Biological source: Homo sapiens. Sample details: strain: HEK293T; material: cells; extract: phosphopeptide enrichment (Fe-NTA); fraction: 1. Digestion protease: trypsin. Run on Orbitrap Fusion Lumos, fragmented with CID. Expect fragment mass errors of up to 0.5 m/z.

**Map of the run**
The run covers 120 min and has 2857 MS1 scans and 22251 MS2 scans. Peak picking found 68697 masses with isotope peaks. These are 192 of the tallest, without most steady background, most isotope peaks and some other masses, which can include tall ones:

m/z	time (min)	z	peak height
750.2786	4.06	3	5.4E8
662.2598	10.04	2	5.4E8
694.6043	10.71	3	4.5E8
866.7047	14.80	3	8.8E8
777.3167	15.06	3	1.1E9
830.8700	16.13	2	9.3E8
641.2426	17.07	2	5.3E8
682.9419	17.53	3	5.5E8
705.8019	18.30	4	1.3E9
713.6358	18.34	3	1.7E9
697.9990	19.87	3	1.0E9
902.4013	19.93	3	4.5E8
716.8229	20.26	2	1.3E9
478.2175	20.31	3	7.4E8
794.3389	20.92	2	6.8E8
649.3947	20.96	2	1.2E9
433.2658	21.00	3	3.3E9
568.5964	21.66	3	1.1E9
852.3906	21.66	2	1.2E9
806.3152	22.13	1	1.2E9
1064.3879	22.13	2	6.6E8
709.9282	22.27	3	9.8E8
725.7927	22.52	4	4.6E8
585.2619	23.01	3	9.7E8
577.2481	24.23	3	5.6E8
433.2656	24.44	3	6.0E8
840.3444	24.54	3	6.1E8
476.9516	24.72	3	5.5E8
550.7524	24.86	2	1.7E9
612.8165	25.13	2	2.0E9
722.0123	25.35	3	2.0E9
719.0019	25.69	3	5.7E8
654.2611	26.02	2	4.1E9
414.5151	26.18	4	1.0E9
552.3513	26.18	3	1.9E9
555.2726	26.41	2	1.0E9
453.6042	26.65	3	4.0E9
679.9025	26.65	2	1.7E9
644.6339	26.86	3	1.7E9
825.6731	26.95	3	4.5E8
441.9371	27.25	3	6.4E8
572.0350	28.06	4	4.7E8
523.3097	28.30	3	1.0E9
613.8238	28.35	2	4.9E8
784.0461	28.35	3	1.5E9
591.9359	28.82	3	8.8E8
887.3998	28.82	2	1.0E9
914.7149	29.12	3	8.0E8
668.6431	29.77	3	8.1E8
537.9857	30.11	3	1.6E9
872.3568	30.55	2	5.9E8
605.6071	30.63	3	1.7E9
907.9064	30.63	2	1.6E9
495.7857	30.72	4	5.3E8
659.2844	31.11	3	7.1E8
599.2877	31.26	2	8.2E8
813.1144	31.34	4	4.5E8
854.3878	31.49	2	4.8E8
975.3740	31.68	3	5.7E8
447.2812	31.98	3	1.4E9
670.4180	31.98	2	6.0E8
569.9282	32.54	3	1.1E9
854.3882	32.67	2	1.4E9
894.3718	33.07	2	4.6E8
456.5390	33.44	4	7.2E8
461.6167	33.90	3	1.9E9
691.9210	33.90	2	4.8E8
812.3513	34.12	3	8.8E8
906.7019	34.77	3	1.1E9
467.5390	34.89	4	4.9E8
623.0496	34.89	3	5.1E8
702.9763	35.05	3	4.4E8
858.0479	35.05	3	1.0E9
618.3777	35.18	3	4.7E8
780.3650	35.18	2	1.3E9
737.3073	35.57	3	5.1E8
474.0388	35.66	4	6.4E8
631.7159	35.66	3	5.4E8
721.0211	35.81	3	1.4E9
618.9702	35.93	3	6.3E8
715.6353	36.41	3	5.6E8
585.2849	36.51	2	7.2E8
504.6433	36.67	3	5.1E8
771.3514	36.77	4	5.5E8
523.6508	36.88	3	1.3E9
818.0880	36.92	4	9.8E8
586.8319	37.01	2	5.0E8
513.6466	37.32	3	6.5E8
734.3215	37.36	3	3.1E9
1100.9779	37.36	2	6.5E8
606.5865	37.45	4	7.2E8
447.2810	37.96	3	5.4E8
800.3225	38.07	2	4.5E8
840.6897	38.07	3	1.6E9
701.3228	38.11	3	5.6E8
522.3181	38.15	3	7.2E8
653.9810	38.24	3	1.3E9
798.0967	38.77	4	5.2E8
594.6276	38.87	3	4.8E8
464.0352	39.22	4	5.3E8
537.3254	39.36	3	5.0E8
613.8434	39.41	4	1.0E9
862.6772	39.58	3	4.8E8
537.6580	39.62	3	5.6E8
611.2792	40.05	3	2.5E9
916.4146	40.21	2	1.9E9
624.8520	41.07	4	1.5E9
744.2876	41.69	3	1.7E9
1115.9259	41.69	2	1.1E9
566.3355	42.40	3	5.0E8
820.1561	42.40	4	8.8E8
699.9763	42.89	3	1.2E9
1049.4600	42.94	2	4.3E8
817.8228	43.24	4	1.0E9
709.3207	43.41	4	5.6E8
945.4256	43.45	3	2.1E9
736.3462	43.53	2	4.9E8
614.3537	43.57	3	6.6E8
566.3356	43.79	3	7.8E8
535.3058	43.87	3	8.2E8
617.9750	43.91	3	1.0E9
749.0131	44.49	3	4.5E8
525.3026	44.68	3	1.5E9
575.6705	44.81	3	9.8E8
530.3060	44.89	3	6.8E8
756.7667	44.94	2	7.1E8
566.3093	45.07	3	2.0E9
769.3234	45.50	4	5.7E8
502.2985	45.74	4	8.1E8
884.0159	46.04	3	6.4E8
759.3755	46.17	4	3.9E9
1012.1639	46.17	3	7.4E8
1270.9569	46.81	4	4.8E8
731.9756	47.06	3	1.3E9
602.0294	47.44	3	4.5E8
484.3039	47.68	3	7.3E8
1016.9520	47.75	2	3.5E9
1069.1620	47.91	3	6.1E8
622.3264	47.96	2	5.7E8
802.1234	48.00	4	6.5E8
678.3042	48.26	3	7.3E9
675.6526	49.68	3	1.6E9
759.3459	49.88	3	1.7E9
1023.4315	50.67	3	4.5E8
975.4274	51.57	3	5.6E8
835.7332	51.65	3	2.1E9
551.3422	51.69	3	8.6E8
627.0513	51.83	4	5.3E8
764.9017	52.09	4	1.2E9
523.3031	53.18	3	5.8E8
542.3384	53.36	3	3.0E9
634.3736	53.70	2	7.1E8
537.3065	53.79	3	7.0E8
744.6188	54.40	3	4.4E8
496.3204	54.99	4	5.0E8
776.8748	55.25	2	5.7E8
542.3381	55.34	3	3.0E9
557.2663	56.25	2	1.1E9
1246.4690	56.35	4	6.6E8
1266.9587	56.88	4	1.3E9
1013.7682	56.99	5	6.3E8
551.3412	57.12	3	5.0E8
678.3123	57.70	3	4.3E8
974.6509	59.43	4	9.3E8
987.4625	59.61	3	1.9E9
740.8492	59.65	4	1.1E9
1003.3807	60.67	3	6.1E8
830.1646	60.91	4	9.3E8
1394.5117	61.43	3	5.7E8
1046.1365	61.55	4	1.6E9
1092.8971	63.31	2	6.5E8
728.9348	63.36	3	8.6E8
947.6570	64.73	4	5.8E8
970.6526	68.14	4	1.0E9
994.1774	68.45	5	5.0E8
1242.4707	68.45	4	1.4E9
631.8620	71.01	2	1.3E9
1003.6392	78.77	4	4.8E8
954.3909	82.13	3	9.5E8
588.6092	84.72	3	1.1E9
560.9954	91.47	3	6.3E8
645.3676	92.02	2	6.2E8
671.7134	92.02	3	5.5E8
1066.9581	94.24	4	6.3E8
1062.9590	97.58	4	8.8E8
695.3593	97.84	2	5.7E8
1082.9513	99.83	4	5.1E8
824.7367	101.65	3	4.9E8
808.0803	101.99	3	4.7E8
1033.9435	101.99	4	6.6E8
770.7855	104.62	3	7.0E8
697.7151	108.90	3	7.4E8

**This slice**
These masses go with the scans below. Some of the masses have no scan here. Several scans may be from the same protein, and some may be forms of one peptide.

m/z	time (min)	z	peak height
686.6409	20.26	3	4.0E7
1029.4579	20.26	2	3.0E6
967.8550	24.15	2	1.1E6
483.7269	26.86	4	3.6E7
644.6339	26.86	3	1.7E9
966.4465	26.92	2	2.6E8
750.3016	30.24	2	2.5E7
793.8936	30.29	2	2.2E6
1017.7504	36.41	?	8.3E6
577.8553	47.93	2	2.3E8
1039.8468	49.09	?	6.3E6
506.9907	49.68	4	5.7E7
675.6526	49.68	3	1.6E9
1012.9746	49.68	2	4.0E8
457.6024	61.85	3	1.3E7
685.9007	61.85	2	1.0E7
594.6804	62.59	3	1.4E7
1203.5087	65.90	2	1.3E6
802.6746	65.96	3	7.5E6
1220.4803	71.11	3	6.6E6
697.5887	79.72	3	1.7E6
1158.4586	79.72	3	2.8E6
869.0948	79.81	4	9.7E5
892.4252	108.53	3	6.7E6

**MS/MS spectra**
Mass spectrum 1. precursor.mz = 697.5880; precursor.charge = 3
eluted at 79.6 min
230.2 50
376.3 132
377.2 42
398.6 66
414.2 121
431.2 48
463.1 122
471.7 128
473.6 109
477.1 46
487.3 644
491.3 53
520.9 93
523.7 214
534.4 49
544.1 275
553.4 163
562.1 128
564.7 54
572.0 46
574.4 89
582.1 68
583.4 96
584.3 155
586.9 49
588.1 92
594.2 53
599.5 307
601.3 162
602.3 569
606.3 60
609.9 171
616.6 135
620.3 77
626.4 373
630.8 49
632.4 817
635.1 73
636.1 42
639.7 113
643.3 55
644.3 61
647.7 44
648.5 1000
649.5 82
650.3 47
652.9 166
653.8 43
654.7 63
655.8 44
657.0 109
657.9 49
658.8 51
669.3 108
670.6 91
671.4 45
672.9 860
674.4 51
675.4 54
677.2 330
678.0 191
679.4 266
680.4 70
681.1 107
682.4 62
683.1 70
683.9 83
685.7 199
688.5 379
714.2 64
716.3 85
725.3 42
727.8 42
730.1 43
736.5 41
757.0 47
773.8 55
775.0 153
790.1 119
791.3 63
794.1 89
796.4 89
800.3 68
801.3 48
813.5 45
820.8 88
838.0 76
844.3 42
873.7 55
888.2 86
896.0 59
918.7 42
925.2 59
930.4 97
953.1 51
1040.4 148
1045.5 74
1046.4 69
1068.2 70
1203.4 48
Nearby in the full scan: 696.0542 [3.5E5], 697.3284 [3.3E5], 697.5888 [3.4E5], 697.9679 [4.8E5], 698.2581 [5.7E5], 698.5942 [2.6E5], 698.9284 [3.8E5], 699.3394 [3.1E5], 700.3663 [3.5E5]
Assignment: (+229.16)-TLS(+79.97)NAEDYLDDEDS(+79.97)D
Probability correct: 65%
Competing matches: (+229.16)-T(+79.97)LSNAEDYLDDEDS(+79.97)D, probability 20%
Source protein: Osteoclast-stimulating factor 1 (OSTF1, Q92882)
What each peak is for the first candidate:
- 775.0: y6
- 888.2: y7
- 725.3: b4
- 796.4: b5
- 1040.4: b7
- 520.9: b7^2
- 1203.4: b8
- 602.3: b8^2
- 658.8: b9^2
- 716.3: b10^2
- 562.1: y5-H3PO4
- 677.2: y6-H3PO4
- 471.7: b7-H3PO4^2
- 553.4: b8-H3PO4^2
- 609.9: b9-H3PO4^2
- 930.4: b14-H3PO4^2
- 583.4: a3
- 678.0: y6-H3PO4 13C

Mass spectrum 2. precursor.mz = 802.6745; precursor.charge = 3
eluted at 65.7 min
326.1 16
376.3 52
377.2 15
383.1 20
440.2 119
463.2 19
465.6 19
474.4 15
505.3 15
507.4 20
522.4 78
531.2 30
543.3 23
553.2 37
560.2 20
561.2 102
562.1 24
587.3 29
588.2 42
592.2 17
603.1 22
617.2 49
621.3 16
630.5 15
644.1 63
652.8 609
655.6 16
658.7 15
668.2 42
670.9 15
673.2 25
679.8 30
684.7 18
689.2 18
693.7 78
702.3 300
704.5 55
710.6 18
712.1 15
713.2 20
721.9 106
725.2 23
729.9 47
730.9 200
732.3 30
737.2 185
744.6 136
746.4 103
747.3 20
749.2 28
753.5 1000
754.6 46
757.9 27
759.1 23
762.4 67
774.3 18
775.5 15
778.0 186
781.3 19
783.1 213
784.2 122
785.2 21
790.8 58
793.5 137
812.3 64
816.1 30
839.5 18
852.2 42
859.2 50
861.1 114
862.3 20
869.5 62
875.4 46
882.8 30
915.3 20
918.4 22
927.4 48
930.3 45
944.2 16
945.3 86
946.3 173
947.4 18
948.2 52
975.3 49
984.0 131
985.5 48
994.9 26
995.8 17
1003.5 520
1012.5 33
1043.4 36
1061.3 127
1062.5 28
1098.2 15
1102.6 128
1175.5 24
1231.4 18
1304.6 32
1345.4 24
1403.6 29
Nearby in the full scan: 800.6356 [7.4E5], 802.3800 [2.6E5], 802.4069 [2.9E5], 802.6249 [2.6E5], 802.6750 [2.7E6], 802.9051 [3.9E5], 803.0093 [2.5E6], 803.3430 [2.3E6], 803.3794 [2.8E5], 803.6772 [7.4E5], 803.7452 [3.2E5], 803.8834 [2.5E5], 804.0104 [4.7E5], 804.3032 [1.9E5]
Assignment: (+229.16)-EDEEESLNEVGYDDIGGC(+47.98)R
Probability correct: 85%
Competing matches: anything else, probability 15%
Source protein: Transitional endoplasmic reticulum ATPase (VCP, P55072)
What each peak is:
- 383.1: y3
- 440.2: y4
- 553.2: y5
- 668.2: y6
- 783.1: y7
- 946.3: y8
- 1102.6: y10
- 1345.4: y12
- 673.2: y12^2
- 729.9: y13^2
- 603.1: b3
- 732.3: b4
- 948.2: b6
- 1061.3: b7
- 1175.5: b8
- 1304.6: b9
- 652.8: b9^2
- 1403.6: b10
- 702.3: b10^2
- 730.9: b11^2
- 812.3: b12^2
- 927.4: b14^2
- 984.0: b15^2
- 1012.5: b16^2
- 930.3: b6-H2O
- 1043.4: b7-H2O
- 721.9: b11-H2O^2
- 861.1: b5 or b13-H2O^2
- 1003.5: y9 or b16-H2O^2
- 784.2: y7 13C
- 947.4: y8 13C
- 1062.5: b7 13C

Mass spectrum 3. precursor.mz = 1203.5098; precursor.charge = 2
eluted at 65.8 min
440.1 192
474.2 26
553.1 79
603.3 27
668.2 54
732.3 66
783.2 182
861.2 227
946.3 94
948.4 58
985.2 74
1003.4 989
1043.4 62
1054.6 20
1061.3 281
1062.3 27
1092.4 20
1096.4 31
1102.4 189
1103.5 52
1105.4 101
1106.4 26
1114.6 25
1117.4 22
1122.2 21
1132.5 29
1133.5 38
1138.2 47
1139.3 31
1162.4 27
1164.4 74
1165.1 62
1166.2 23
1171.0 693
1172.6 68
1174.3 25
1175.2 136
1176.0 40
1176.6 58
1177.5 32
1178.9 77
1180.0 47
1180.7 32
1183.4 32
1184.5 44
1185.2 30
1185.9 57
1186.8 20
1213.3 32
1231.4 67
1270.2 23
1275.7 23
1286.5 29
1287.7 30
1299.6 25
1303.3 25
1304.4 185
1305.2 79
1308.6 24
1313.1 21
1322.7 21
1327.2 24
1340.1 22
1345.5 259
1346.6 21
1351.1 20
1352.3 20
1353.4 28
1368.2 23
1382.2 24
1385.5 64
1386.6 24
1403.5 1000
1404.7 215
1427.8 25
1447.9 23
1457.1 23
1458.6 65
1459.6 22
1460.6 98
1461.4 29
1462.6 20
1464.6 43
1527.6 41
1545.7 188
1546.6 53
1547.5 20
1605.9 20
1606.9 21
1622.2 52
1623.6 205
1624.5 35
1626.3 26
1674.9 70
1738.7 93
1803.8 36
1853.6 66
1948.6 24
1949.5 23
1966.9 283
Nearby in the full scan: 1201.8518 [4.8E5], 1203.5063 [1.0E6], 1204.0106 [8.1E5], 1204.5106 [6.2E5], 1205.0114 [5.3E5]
Same neutral mass as scan 2, in a different charge state and at about the same time. The peaks in common include that scan's b10, y4, y5, y6, y7, y8, y10 and y12.
Assignment: (+229.16)-EDEEESLNEVGYDDIGGC(+47.98)R
Probability correct: 80%
Competing matches: anything else, probability 20%
Source protein: Transitional endoplasmic reticulum ATPase (VCP, P55072), if the peptide is right
What each peak is:
- 440.1: y4
- 553.1: y5
- 668.2: y6
- 783.2: y7
- 946.3: y8
- 1003.4: y9
- 1102.4: y10
- 1231.4: y11
- 1345.5: y12
- 1458.6: y13
- 1545.7: y14
- 1803.8: y16
- 474.2: b2
- 603.3: b3
- 732.3: b4
- 861.2: b5
- 948.4: b6
- 1061.3: b7
- 1175.2: b8
- 1304.4: b9
- 1403.5: b10
- 1460.6: b11
- 1623.6: b12
- 1738.7: b13
- 1853.6: b14
- 1966.9: b15
- 985.2: y9-H2O
- 1213.3: y11-H2O
- 1527.6: y14-H2O
- 1043.4: b7-H2O
- 1286.5: b9-H2O
- 1385.5: b10-H2O
- 1062.3: b7 13C
- 1103.5: y10 13C
- 1305.2: b9 13C
- 1346.6: y12 13C
- 1404.7: b10 13C
- 1459.6: y13 13C
- 1461.4: b11 13C
- 1546.6: y14 13C
- 1624.5: b12 13C

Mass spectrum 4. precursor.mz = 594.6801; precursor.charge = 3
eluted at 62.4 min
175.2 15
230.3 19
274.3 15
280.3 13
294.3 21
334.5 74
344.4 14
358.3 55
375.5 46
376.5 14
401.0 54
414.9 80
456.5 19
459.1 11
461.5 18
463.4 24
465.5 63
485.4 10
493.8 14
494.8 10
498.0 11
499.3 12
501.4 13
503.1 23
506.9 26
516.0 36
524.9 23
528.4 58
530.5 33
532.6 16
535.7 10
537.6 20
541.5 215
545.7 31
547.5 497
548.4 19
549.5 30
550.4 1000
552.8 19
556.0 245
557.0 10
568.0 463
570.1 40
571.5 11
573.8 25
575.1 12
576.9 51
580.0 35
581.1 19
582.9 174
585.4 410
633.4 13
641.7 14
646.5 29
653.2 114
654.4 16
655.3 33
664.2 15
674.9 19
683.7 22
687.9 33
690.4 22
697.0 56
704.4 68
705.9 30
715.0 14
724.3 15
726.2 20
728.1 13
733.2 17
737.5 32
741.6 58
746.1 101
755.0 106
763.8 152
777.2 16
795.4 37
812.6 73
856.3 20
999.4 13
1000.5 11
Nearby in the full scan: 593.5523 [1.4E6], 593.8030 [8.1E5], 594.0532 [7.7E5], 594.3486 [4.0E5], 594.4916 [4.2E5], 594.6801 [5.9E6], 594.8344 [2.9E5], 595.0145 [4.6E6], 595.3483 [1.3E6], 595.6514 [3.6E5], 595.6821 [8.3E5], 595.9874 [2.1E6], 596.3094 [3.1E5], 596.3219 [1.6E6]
Assignment: (+229.16)-K(+229.16)QITTS(+79.97)PITVR
Probability correct: 85%
Competing matches: (+229.16)-K(+229.16)QITT(+79.97)SPITVR, probability 10%
Source protein: Serine/threonine-protein kinase LATS1 (LATS1, O95835)
What each peak is for the first candidate:
- 585.4: y5
- 294.3: b1^2
- 414.9: b3^2
- 465.5: b4^2
- 516.0: b5^2
- 704.4: b8^2
- 755.0: b9^2
- 549.5: y10-H3PO4^2
- 550.4: b6-H3PO4^2
- 655.3: b8-H3PO4^2
- 705.9: b9-H3PO4^2
- 746.1: b9-H2O^2

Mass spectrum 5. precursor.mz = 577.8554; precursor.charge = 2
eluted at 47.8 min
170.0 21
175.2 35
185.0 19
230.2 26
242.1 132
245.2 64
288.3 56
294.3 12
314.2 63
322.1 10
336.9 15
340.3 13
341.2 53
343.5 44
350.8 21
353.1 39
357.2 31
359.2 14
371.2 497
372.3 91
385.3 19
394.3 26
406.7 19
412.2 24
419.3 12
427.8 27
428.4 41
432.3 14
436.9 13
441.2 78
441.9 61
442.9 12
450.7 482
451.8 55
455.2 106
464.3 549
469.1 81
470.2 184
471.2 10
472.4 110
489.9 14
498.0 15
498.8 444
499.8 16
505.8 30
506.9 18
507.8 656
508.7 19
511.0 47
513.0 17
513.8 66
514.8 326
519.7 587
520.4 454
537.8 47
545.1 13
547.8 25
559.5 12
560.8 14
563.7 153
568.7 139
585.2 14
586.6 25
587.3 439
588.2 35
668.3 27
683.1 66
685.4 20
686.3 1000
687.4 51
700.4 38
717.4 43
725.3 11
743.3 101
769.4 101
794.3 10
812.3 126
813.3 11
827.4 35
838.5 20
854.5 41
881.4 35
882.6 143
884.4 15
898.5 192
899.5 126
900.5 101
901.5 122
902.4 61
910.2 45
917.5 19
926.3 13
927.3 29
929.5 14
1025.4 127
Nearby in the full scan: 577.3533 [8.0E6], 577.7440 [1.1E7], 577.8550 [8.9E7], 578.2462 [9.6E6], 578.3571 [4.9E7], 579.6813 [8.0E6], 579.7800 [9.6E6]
Assignment: not identified

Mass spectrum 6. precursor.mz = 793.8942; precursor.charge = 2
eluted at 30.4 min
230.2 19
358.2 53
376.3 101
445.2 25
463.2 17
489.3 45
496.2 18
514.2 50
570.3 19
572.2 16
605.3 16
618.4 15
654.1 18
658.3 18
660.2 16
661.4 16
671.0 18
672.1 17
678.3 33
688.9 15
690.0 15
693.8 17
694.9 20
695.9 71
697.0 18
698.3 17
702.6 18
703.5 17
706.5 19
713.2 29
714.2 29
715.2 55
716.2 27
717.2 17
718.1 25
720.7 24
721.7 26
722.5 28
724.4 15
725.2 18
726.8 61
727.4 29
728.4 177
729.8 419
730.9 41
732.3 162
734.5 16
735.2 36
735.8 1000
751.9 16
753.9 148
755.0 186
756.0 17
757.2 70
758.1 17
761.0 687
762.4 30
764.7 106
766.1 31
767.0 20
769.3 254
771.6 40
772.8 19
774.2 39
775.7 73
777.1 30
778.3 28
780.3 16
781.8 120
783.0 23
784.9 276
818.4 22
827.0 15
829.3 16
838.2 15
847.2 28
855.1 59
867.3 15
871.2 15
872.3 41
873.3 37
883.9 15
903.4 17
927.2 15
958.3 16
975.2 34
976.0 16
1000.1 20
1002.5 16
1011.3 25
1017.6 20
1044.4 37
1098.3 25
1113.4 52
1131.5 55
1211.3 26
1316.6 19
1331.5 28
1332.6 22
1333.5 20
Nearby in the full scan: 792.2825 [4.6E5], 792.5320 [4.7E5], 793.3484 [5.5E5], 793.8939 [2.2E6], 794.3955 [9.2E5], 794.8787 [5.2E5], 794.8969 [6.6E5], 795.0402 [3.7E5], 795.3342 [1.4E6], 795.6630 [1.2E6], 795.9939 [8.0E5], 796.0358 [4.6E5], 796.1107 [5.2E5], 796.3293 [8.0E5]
Assignment: (+229.16)-QSS(+79.97)QDNELK(+229.16)
Probability correct: 95%
Competing matches: (+229.16)-QS(+79.97)SQDNELK(+229.16), probability 5%
Source protein: Peptidyl-prolyl cis-trans isomerase G (PPIG, Q13427)
What each peak is for the first candidate:
- 376.3: y1
- 489.3: y2
- 732.3: y4
- 445.2: b2
- 855.1: b5
- 1098.3: b7
- 1044.4: y7-H3PO4
- 1131.5: y8-H3PO4
- 514.2: b3-H3PO4
- 757.2: b5-H3PO4
- 1113.4: b8-H3PO4
- 784.9: parent-H2O^2
- 758.1: b5-H3PO4 13C

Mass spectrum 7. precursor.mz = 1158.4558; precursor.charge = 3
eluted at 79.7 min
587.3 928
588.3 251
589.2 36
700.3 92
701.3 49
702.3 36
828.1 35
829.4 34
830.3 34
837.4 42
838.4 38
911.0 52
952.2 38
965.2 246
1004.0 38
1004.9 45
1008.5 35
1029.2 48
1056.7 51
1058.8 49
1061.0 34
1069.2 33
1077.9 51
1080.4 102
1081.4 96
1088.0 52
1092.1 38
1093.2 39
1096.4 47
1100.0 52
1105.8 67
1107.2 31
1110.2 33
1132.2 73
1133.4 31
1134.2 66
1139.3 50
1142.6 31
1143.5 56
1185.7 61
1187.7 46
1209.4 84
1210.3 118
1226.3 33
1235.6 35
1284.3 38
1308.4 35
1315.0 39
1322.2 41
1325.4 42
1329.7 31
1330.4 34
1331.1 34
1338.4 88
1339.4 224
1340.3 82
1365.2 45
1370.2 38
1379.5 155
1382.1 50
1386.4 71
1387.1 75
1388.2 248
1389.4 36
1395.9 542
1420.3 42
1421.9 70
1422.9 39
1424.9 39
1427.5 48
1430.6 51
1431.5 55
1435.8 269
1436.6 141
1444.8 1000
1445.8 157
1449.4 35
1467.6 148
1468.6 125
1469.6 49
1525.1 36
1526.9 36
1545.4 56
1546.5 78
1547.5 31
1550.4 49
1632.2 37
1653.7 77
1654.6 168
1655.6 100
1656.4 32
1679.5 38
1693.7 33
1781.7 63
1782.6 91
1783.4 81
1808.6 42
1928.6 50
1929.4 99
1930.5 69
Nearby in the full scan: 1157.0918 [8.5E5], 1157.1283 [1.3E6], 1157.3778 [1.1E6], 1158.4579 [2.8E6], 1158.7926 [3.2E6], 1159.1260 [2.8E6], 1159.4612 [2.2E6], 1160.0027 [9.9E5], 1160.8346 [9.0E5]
Assignment: (+229.16)-YDTNNNEEEEGEQFDFDS(+79.97)GDEIPEADR
Probability correct: 99%
Source protein: Rho guanine nucleotide exchange factor 10 (ARHGEF10, O15013)
What each peak is:
- 587.3: y5
- 700.3: y6
- 829.4: y7
- 1545.4: y13
- 837.4: b5
- 1080.4: b7
- 1209.4: b8
- 1338.4: b9
- 1467.6: b10
- 1653.7: b12
- 1781.7: b13
- 965.2: b14^2
- 588.3: y5 13C
- 701.3: y6 13C
- 1468.6: b10 13C

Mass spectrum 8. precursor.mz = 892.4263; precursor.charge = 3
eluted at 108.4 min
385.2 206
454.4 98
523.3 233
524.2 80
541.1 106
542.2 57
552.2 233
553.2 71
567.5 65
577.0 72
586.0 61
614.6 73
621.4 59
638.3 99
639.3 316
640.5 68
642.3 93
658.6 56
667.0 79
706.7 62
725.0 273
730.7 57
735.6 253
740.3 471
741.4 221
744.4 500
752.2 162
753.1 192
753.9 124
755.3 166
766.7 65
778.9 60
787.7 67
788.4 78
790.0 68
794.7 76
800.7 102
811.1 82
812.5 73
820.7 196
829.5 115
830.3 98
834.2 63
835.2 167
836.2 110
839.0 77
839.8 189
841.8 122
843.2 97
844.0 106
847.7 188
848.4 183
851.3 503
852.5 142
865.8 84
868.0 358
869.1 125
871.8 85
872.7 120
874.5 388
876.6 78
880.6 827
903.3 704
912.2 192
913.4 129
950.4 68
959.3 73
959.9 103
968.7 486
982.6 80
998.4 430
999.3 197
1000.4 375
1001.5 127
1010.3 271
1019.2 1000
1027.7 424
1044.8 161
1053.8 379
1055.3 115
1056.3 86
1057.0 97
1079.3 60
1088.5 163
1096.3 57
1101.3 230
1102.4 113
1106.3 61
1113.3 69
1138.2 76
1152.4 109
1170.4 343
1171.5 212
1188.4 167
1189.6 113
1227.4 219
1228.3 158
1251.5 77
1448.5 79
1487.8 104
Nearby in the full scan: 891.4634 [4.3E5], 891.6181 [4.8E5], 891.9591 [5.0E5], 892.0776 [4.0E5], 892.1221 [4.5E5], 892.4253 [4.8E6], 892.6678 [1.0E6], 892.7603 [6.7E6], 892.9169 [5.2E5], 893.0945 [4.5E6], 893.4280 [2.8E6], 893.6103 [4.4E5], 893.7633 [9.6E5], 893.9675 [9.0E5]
Assignment: (+229.16)-SSYANVFGDGPYSTFLTSS(+79.97)PIR
Probability correct: 95%
Competing matches: (+229.16)-SSYANVFGDGPYSTFLTS(+79.97)SPIR, probability 5%
Source protein: Outer dense fiber protein 2 (ODF2, Q5BJF6)
What each peak is for the first candidate:
- 385.2: y3
- 552.2: y4
- 639.3: y5
- 740.3: y6
- 1000.4: y8
- 1188.4: y10
- 1448.5: y12
- 725.0: y12^2
- 811.1: y14^2
- 839.8: y15^2
- 638.3: b4
- 752.2: b5
- 851.3: b6
- 998.4: b7
- 1170.4: b9
- 1227.4: b10
- 744.4: b12^2
- 968.7: b16^2
- 642.3: y6-H3PO4
- 755.3: y7-H3PO4
- 1152.4: b9-H2O
- 778.9: b13-H2O^2
- 829.5: b14-H2O^2
- 1019.2: b17^2 or y18^2
- 1055.3: b8 or y19^2
- 553.2: y4 13C
- 640.5: y5 13C
- 741.4: y6 13C
- 852.5: b6 13C
- 999.3: b7 13C
- 1001.5: y8 13C
- 1171.5: b9 13C
- 1189.6: y10 13C
- 1228.3: b10 13C

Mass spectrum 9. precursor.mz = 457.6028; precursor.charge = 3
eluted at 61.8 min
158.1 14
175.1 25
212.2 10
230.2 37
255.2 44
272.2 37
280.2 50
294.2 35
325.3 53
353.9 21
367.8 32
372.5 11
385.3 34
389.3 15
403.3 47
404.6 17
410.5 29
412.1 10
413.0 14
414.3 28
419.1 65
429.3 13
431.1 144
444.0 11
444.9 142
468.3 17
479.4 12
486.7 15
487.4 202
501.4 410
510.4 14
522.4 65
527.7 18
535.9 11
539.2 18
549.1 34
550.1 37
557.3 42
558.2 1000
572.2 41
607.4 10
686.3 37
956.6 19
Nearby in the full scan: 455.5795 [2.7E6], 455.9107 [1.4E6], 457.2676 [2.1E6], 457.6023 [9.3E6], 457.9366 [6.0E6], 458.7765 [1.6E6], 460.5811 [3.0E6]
Assignment: (+229.16)-K(+229.16)FAT(+79.97)LPR
Probability correct: 99%
Source protein: Rab11 family-interacting protein 2 (RAB11FIP2, Q7L804) (or a close relative)
What each peak is:
- 175.1: y1
- 272.2: y2
- 385.3: y3
- 294.2: b1^2
- 367.8: b2^2
- 403.3: b3^2
- 255.2: y2-NH3
- 468.3: y4-H3PO4
- 686.3: y6-H3PO4
- 444.9: b4-H3PO4^2
- 501.4: b5-H3PO4^2
- 550.1: b6-H3PO4^2

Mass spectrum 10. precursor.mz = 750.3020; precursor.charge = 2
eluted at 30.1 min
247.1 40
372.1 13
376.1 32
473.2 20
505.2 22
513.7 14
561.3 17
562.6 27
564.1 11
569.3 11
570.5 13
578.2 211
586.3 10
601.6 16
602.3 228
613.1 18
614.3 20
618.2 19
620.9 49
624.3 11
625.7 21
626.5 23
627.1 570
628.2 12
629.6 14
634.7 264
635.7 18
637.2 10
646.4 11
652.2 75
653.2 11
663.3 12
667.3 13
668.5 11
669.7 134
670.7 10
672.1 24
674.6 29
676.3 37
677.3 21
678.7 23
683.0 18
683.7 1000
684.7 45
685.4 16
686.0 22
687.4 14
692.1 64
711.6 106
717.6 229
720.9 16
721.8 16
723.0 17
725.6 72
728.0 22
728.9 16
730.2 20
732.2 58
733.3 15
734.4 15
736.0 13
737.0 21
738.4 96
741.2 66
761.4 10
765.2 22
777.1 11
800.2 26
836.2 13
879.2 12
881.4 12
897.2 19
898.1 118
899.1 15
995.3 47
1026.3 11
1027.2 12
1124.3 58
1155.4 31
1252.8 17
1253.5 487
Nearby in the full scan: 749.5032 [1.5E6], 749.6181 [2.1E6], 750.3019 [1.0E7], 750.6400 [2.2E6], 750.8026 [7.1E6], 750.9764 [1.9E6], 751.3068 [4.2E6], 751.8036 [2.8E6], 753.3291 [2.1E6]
Assignment: (+229.16)-NEEPS(+79.97)EEEID
Probability correct: 99%
Source protein: Nucleolar RNA helicase 2 (DDX21, Q9NR30)
What each peak is:
- 247.1: y2
- 376.1: y3
- 505.2: y4
- 898.1: y7
- 473.2: b2
- 602.3: b3
- 995.3: b6
- 1124.3: b7
- 1253.5: b8
- 800.2: y7-H3PO4
- 1155.4: b8-H3PO4
- 899.1: y7 13C

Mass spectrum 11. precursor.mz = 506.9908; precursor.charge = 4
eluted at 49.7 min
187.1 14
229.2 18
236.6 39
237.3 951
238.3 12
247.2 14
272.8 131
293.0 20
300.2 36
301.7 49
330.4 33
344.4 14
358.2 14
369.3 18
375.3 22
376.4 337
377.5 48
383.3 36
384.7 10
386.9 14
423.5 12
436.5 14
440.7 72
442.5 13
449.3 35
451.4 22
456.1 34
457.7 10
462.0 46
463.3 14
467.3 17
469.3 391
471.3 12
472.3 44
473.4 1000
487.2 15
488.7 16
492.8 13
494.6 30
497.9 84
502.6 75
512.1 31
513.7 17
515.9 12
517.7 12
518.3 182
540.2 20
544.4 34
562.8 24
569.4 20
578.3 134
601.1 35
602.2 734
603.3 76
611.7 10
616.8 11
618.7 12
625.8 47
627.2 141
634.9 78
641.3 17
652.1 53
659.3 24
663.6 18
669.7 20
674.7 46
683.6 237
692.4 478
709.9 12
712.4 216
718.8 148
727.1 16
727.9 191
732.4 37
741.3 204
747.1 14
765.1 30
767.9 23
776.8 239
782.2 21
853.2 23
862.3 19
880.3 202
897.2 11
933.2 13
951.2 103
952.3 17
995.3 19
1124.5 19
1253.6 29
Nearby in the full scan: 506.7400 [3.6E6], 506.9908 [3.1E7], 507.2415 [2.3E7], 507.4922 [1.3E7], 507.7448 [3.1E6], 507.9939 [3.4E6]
Assignment: (+229.16)-NEEPS(+79.97)EEEIDAPK(+229.16)
Probability correct: 99%
Source protein: Nucleolar RNA helicase 2 (DDX21, Q9NR30)
What each peak is:
- 376.4: y1
- 473.4: y2
- 544.4: y3
- 272.8: y3^2
- 659.3: y4
- 330.4: y4^2
- 451.4: y6^2
- 712.4: y10^2
- 602.2: b3
- 562.8: b7^2
- 1253.6: b8
- 627.2: b8^2
- 683.6: b9^2
- 741.3: b10^2
- 449.3: b6-H3PO4^2
- 578.3: b8-H3PO4^2
- 634.9: b9-H3PO4^2
- 692.4: b10-H3PO4^2
- 732.4: b10-H2O^2
- 237.3: y2^2 or b2^2
- 727.9: b11-H3PO4^2 or y11-H3PO4^2
- 502.6: parent-H2O^4
- 377.5: y1 13C
- 603.3: b3 13C

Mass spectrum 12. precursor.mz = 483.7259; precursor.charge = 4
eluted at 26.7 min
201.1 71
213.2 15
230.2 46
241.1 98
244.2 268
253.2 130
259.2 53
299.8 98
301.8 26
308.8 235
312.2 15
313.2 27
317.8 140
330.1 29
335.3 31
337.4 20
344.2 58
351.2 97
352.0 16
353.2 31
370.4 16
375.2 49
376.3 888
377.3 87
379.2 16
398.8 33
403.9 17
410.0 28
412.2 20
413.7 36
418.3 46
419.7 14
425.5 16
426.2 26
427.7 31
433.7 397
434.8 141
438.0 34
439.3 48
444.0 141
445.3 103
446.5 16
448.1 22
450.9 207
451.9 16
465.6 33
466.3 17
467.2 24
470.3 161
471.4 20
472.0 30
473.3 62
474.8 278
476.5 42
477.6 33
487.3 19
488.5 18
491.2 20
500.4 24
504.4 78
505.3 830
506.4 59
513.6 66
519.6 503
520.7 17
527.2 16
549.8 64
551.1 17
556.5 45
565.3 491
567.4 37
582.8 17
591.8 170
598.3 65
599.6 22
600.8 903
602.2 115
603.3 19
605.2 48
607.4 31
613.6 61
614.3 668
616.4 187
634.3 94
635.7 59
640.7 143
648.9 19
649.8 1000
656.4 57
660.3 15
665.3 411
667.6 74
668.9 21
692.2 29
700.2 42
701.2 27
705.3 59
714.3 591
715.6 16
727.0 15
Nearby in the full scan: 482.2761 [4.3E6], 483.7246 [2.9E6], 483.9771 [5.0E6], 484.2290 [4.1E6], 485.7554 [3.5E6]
Assignment: (+229.16)-ET(+79.97)LS(+79.97)LT(+79.97)LAEEK(+229.16)
Probability correct: 85%
Competing matches: anything else, probability 15%
Source protein: Ciliary rootlet coiled-coil protein 2 (CROCC2, H7BZ55)
What each peak is:
- 376.3: y1
- 505.3: y2
- 253.2: y2^2
- 634.3: y3
- 317.8: y3^2
- 614.3: b7^2
- 649.8: b8^2
- 714.3: b9^2
- 616.4: y3-H2O
- 565.3: b7-H3PO4^2
- 600.8: b8-H3PO4^2
- 665.3: b9-H3PO4^2
- 640.7: y8^2 or b8-H2O^2
- 377.3: y1 13C
- 506.4: y2 13C

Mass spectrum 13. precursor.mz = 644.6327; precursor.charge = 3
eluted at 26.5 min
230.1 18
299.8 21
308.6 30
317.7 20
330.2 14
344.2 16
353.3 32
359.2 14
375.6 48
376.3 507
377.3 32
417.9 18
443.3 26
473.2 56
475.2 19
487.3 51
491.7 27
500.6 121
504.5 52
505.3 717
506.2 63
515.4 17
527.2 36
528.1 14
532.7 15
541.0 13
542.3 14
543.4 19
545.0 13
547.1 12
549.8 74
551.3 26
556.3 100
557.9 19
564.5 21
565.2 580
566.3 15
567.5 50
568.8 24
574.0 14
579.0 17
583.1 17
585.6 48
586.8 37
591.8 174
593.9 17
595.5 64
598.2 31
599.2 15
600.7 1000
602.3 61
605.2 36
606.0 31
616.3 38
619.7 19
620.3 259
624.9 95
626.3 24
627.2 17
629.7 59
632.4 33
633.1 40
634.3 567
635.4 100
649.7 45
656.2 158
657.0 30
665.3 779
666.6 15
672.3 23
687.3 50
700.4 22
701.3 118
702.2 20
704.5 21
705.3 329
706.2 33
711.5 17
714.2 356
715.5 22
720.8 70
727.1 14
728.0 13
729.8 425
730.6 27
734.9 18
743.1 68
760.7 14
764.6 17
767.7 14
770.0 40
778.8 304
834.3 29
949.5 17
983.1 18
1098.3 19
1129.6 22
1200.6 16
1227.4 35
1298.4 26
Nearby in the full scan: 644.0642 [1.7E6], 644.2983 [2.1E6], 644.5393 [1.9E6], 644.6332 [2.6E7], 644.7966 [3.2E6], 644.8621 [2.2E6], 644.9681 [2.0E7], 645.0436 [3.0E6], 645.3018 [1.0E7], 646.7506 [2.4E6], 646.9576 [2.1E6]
Same neutral mass as scan 12, at another charge and at about the same time. Shared peaks include that scan's b8^2, b9^2, y1, y2 and y3.
Assignment: (+229.16)-ET(+79.97)LS(+79.97)LT(+79.97)LAEEK(+229.16)
Probability correct: 90%
Source protein: Ciliary rootlet coiled-coil protein 2 (CROCC2, H7BZ55)
What each peak is:
- 376.3: y1
- 505.3: y2
- 634.3: y3
- 705.3: y4
- 353.3: y4^2
- 500.6: y6^2
- 1227.4: b7
- 1298.4: b8
- 649.7: b8^2
- 714.2: b9^2
- 778.8: b10^2
- 487.3: y2-H2O
- 616.3: y3-H2O
- 687.3: y4-H2O
- 591.8: y8-H3PO4^2
- 1129.6: b7-H3PO4
- 565.2: b7-H3PO4^2
- 600.7: b8-H3PO4^2
- 665.3: b9-H3PO4^2
- 729.8: b10-H3PO4^2
- 377.3: y1 13C
- 506.2: y2 13C
- 635.4: y3 13C
- 706.2: y4 13C

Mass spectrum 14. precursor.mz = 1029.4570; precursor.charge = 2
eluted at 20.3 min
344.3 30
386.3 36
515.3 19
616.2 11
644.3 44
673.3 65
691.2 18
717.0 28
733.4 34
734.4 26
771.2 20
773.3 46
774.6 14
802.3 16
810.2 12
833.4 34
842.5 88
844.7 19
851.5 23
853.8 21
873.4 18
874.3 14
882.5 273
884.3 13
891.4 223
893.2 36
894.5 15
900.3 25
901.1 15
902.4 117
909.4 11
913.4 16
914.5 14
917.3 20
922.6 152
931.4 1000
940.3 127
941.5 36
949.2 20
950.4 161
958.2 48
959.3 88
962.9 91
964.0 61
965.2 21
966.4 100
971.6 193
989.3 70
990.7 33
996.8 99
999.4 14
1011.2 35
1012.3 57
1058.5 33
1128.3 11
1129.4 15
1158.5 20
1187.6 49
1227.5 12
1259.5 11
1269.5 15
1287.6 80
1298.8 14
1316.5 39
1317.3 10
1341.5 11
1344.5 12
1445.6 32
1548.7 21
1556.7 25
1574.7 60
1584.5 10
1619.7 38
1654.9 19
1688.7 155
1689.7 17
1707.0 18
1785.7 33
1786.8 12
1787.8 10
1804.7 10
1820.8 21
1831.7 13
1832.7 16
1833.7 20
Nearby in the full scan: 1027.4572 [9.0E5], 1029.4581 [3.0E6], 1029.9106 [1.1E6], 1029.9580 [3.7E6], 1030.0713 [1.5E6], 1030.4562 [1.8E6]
Assignment: (+229.16)-REEEEQQEGGFAS(+79.97)PR
Probability correct: 99%
Source protein: E3 ubiquitin-protein ligase UHRF1 (UHRF1, Q96T88)
What each peak is:
- 771.2: y7
- 900.3: y8
- 644.3: b3
- 773.3: b4
- 902.4: b5
- 1158.5: b7
- 1287.6: b8
- 1548.7: b11
- 1619.7: b12
- 673.3: y7-H3PO4
- 802.3: y8-H3PO4
- 882.5: y8-H2O
- 1011.2: y9-NH3
- 1058.5: y10-H3PO4
- 1187.6: y11-H3PO4
- 1316.5: y12-H3PO4
- 1445.6: y13-H3PO4
- 1574.7: y14-H3PO4
- 1012.3: b6-H2O
- 1688.7: b13-H3PO4
- 1785.7: b14-H3PO4
- 901.1: y8 13C
- 1317.3: y12-H3PO4 13C
- 1689.7: b13-H3PO4 13C

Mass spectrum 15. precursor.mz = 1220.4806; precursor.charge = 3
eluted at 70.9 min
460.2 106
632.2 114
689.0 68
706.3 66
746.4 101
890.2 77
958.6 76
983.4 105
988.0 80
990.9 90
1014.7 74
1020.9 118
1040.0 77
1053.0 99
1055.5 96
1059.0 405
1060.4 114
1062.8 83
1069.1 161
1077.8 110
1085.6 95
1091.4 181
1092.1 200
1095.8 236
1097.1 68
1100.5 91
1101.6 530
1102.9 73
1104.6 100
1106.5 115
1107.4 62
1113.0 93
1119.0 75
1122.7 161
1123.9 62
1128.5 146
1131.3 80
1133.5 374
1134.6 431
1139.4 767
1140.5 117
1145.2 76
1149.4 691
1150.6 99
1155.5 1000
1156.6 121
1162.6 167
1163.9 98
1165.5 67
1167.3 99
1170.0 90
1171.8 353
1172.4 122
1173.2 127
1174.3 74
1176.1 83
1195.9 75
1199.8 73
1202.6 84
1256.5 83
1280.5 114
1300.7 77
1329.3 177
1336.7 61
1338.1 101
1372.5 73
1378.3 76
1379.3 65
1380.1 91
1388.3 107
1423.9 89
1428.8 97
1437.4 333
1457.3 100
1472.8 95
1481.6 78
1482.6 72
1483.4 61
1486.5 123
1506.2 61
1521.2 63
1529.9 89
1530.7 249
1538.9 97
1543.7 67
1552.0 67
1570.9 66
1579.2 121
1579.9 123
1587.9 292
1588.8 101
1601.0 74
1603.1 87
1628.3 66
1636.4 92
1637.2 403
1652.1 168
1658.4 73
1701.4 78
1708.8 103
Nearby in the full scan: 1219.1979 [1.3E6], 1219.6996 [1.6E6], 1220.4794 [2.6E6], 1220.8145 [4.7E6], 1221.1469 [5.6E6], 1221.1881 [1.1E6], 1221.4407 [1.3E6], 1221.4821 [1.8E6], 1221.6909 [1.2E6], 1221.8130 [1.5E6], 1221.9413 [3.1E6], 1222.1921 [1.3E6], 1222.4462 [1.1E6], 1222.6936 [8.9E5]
Assignment: (+229.16)-DDGDEEGLLTHS(+79.97)EEELEHSQDT(+79.97)DADDGALQ
Probability correct: 45%
Competing matches: (+229.16)-DDGDEEGLLT(+79.97)HSEEELEHSQDT(+79.97)DADDGALQ, probability 30%; (+229.16)-DDGDEEGLLTHS(+79.97)EEELEHS(+79.97)QDTDADDGALQ, probability 15%; (+229.16)-DDGDEEGLLT(+79.97)HSEEELEHS(+79.97)QDTDADDGALQ, probability 10%
Source protein: RNA-binding protein Raly (RALY, Q9UKM9)
What each peak is for the first candidate:
- 1100.5: y10
- 1300.7: y22^2
- 1658.4: y29^2
- 460.2: b2
- 632.2: b4
- 890.2: b6
- 1060.4: b8
- 706.3: b11^2
- 983.4: b15^2
- 1040.0: b16^2
- 1104.6: b17^2
- 1173.2: b18^2
- 1280.5: b20^2
- 1338.1: b21^2
- 1428.8: b22^2
- 1486.5: b23^2
- 1579.2: b25^2
- 1171.8: b29^3
- 1336.7: y24-H3PO4^2
- 1155.5: b9-H2O
- 1256.5: b10-H2O
- 990.9: b16-H3PO4^2
- 1055.5: b17-H3PO4^2
- 1437.4: b23-H3PO4^2
- 958.6: b23-H3PO4^3
- 1472.8: b24-H3PO4^2
- 1587.9: b26-H3PO4^2
- 1059.0: b26-H3PO4^3
- 1101.6: b28-H3PO4^3
- 1139.4: b29-H3PO4^3
- 1156.6: b9-H2O 13C

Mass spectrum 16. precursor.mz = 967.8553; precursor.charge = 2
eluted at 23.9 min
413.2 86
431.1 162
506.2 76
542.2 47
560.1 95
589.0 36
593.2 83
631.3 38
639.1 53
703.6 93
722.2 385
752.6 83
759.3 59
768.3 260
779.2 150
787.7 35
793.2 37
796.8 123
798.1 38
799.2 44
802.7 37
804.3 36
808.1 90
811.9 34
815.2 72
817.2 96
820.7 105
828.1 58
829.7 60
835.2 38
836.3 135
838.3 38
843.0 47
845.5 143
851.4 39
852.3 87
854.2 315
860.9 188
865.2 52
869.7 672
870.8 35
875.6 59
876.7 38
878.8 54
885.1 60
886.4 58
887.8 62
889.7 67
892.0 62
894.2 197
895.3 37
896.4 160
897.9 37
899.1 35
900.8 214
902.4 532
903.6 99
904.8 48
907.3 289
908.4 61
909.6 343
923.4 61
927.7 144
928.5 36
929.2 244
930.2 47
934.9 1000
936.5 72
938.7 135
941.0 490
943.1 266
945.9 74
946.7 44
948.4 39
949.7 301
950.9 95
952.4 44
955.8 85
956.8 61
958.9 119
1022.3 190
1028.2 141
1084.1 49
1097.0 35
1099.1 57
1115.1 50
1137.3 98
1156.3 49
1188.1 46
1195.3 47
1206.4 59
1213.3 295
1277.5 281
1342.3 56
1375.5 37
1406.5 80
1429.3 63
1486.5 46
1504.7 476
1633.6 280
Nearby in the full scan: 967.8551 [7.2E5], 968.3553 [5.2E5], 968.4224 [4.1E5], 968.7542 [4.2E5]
Assignment: (+229.16)-M(+15.99)ESEGGAEDS(+79.97)AEEGDP
Probability correct: 45%
Competing matches: anything else, probability 55%
Source protein: Heterogeneous nuclear ribonucleoprotein C-like 1 (HNRNPCL1, O60812) (or a close relative), if the peptide is right
What each peak is:
- 1028.2: y9
- 1099.1: y10
- 1156.3: y11
- 1213.3: y12
- 1342.3: y13
- 1429.3: y14
- 506.2: b2
- 593.2: b3
- 722.2: b4
- 779.2: b5
- 836.3: b6
- 907.3: b7
- 1195.3: y12-H2O
- 808.1: a6
- 958.9: parent-H2O^2
- 908.4: b7 13C

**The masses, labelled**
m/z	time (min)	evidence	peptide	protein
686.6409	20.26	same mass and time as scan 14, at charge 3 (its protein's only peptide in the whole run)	(+229.16)-REEEEQQEGGFAS(+79.97)PR	UHRF1 (rests on one peptide)
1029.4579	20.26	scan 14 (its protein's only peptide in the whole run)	(+229.16)-REEEEQQEGGFAS(+79.97)PR	UHRF1 (rests on one peptide)
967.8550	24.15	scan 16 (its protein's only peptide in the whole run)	(+229.16)-M(+15.99)ESEGGAEDS(+79.97)AEEGDP (only a guess)	HNRNPCL1 (or a close relative), if the peptide is right (rests on one peptide)
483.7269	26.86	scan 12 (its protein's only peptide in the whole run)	(+229.16)-ET(+79.97)LS(+79.97)LT(+79.97)LAEEK(+229.16)	CROCC2 (rests on one peptide)
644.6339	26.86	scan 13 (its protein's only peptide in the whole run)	(+229.16)-ET(+79.97)LS(+79.97)LT(+79.97)LAEEK(+229.16)	CROCC2 (rests on one peptide)
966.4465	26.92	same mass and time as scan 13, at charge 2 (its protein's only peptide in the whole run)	(+229.16)-ET(+79.97)LS(+79.97)LT(+79.97)LAEEK(+229.16)	CROCC2 (rests on one peptide)
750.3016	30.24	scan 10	(+229.16)-NEEPS(+79.97)EEEID	DDX21
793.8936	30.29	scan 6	(+229.16)-QSS(+79.97)QDNELK(+229.16) (site uncertain)	PPIG
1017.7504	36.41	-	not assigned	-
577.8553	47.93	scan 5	not assigned	-
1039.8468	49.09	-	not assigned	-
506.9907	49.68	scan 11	(+229.16)-NEEPS(+79.97)EEEIDAPK(+229.16)	DDX21
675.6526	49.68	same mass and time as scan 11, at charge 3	(+229.16)-NEEPS(+79.97)EEEIDAPK(+229.16)	DDX21
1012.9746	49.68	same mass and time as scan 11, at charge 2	(+229.16)-NEEPS(+79.97)EEEIDAPK(+229.16)	DDX21
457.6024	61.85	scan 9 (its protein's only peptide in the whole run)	(+229.16)-K(+229.16)FAT(+79.97)LPR	RAB11FIP2 (or a close relative) (rests on one peptide)
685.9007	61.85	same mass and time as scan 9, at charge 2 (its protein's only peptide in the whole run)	(+229.16)-K(+229.16)FAT(+79.97)LPR	RAB11FIP2 (or a close relative) (rests on one peptide)
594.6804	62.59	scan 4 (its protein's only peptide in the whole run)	(+229.16)-K(+229.16)QITTS(+79.97)PITVR (site uncertain)	LATS1 (rests on one peptide)
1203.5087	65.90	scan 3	(+229.16)-EDEEESLNEVGYDDIGGC(+47.98)R (uncertain)	VCP, if the peptide is right
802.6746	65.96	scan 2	(+229.16)-EDEEESLNEVGYDDIGGC(+47.98)R	VCP
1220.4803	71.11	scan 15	(+229.16)-DDGDEEGLLTHS(+79.97)EEELEHSQDT(+79.97)DADDGALQ (site uncertain)	RALY
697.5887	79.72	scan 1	(+229.16)-TLS(+79.97)NAEDYLDDEDS(+79.97)D (site uncertain)	OSTF1
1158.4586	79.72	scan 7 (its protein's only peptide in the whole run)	(+229.16)-YDTNNNEEEEGEQFDFDS(+79.97)GDEIPEADR	ARHGEF10 (rests on one peptide)
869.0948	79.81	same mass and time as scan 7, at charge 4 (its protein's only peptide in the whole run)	(+229.16)-YDTNNNEEEEGEQFDFDS(+79.97)GDEIPEADR	ARHGEF10 (rests on one peptide)
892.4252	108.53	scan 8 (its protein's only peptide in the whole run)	(+229.16)-SSYANVFGDGPYSTFLTSS(+79.97)PIR (site uncertain)	ODF2 (rests on one peptide)

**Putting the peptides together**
- Scans 10 and 11: 2 peptides of Nucleolar RNA helicase 2 (DDX21, Q9NR30). These scans cover residues 117-129 of its 783 residues.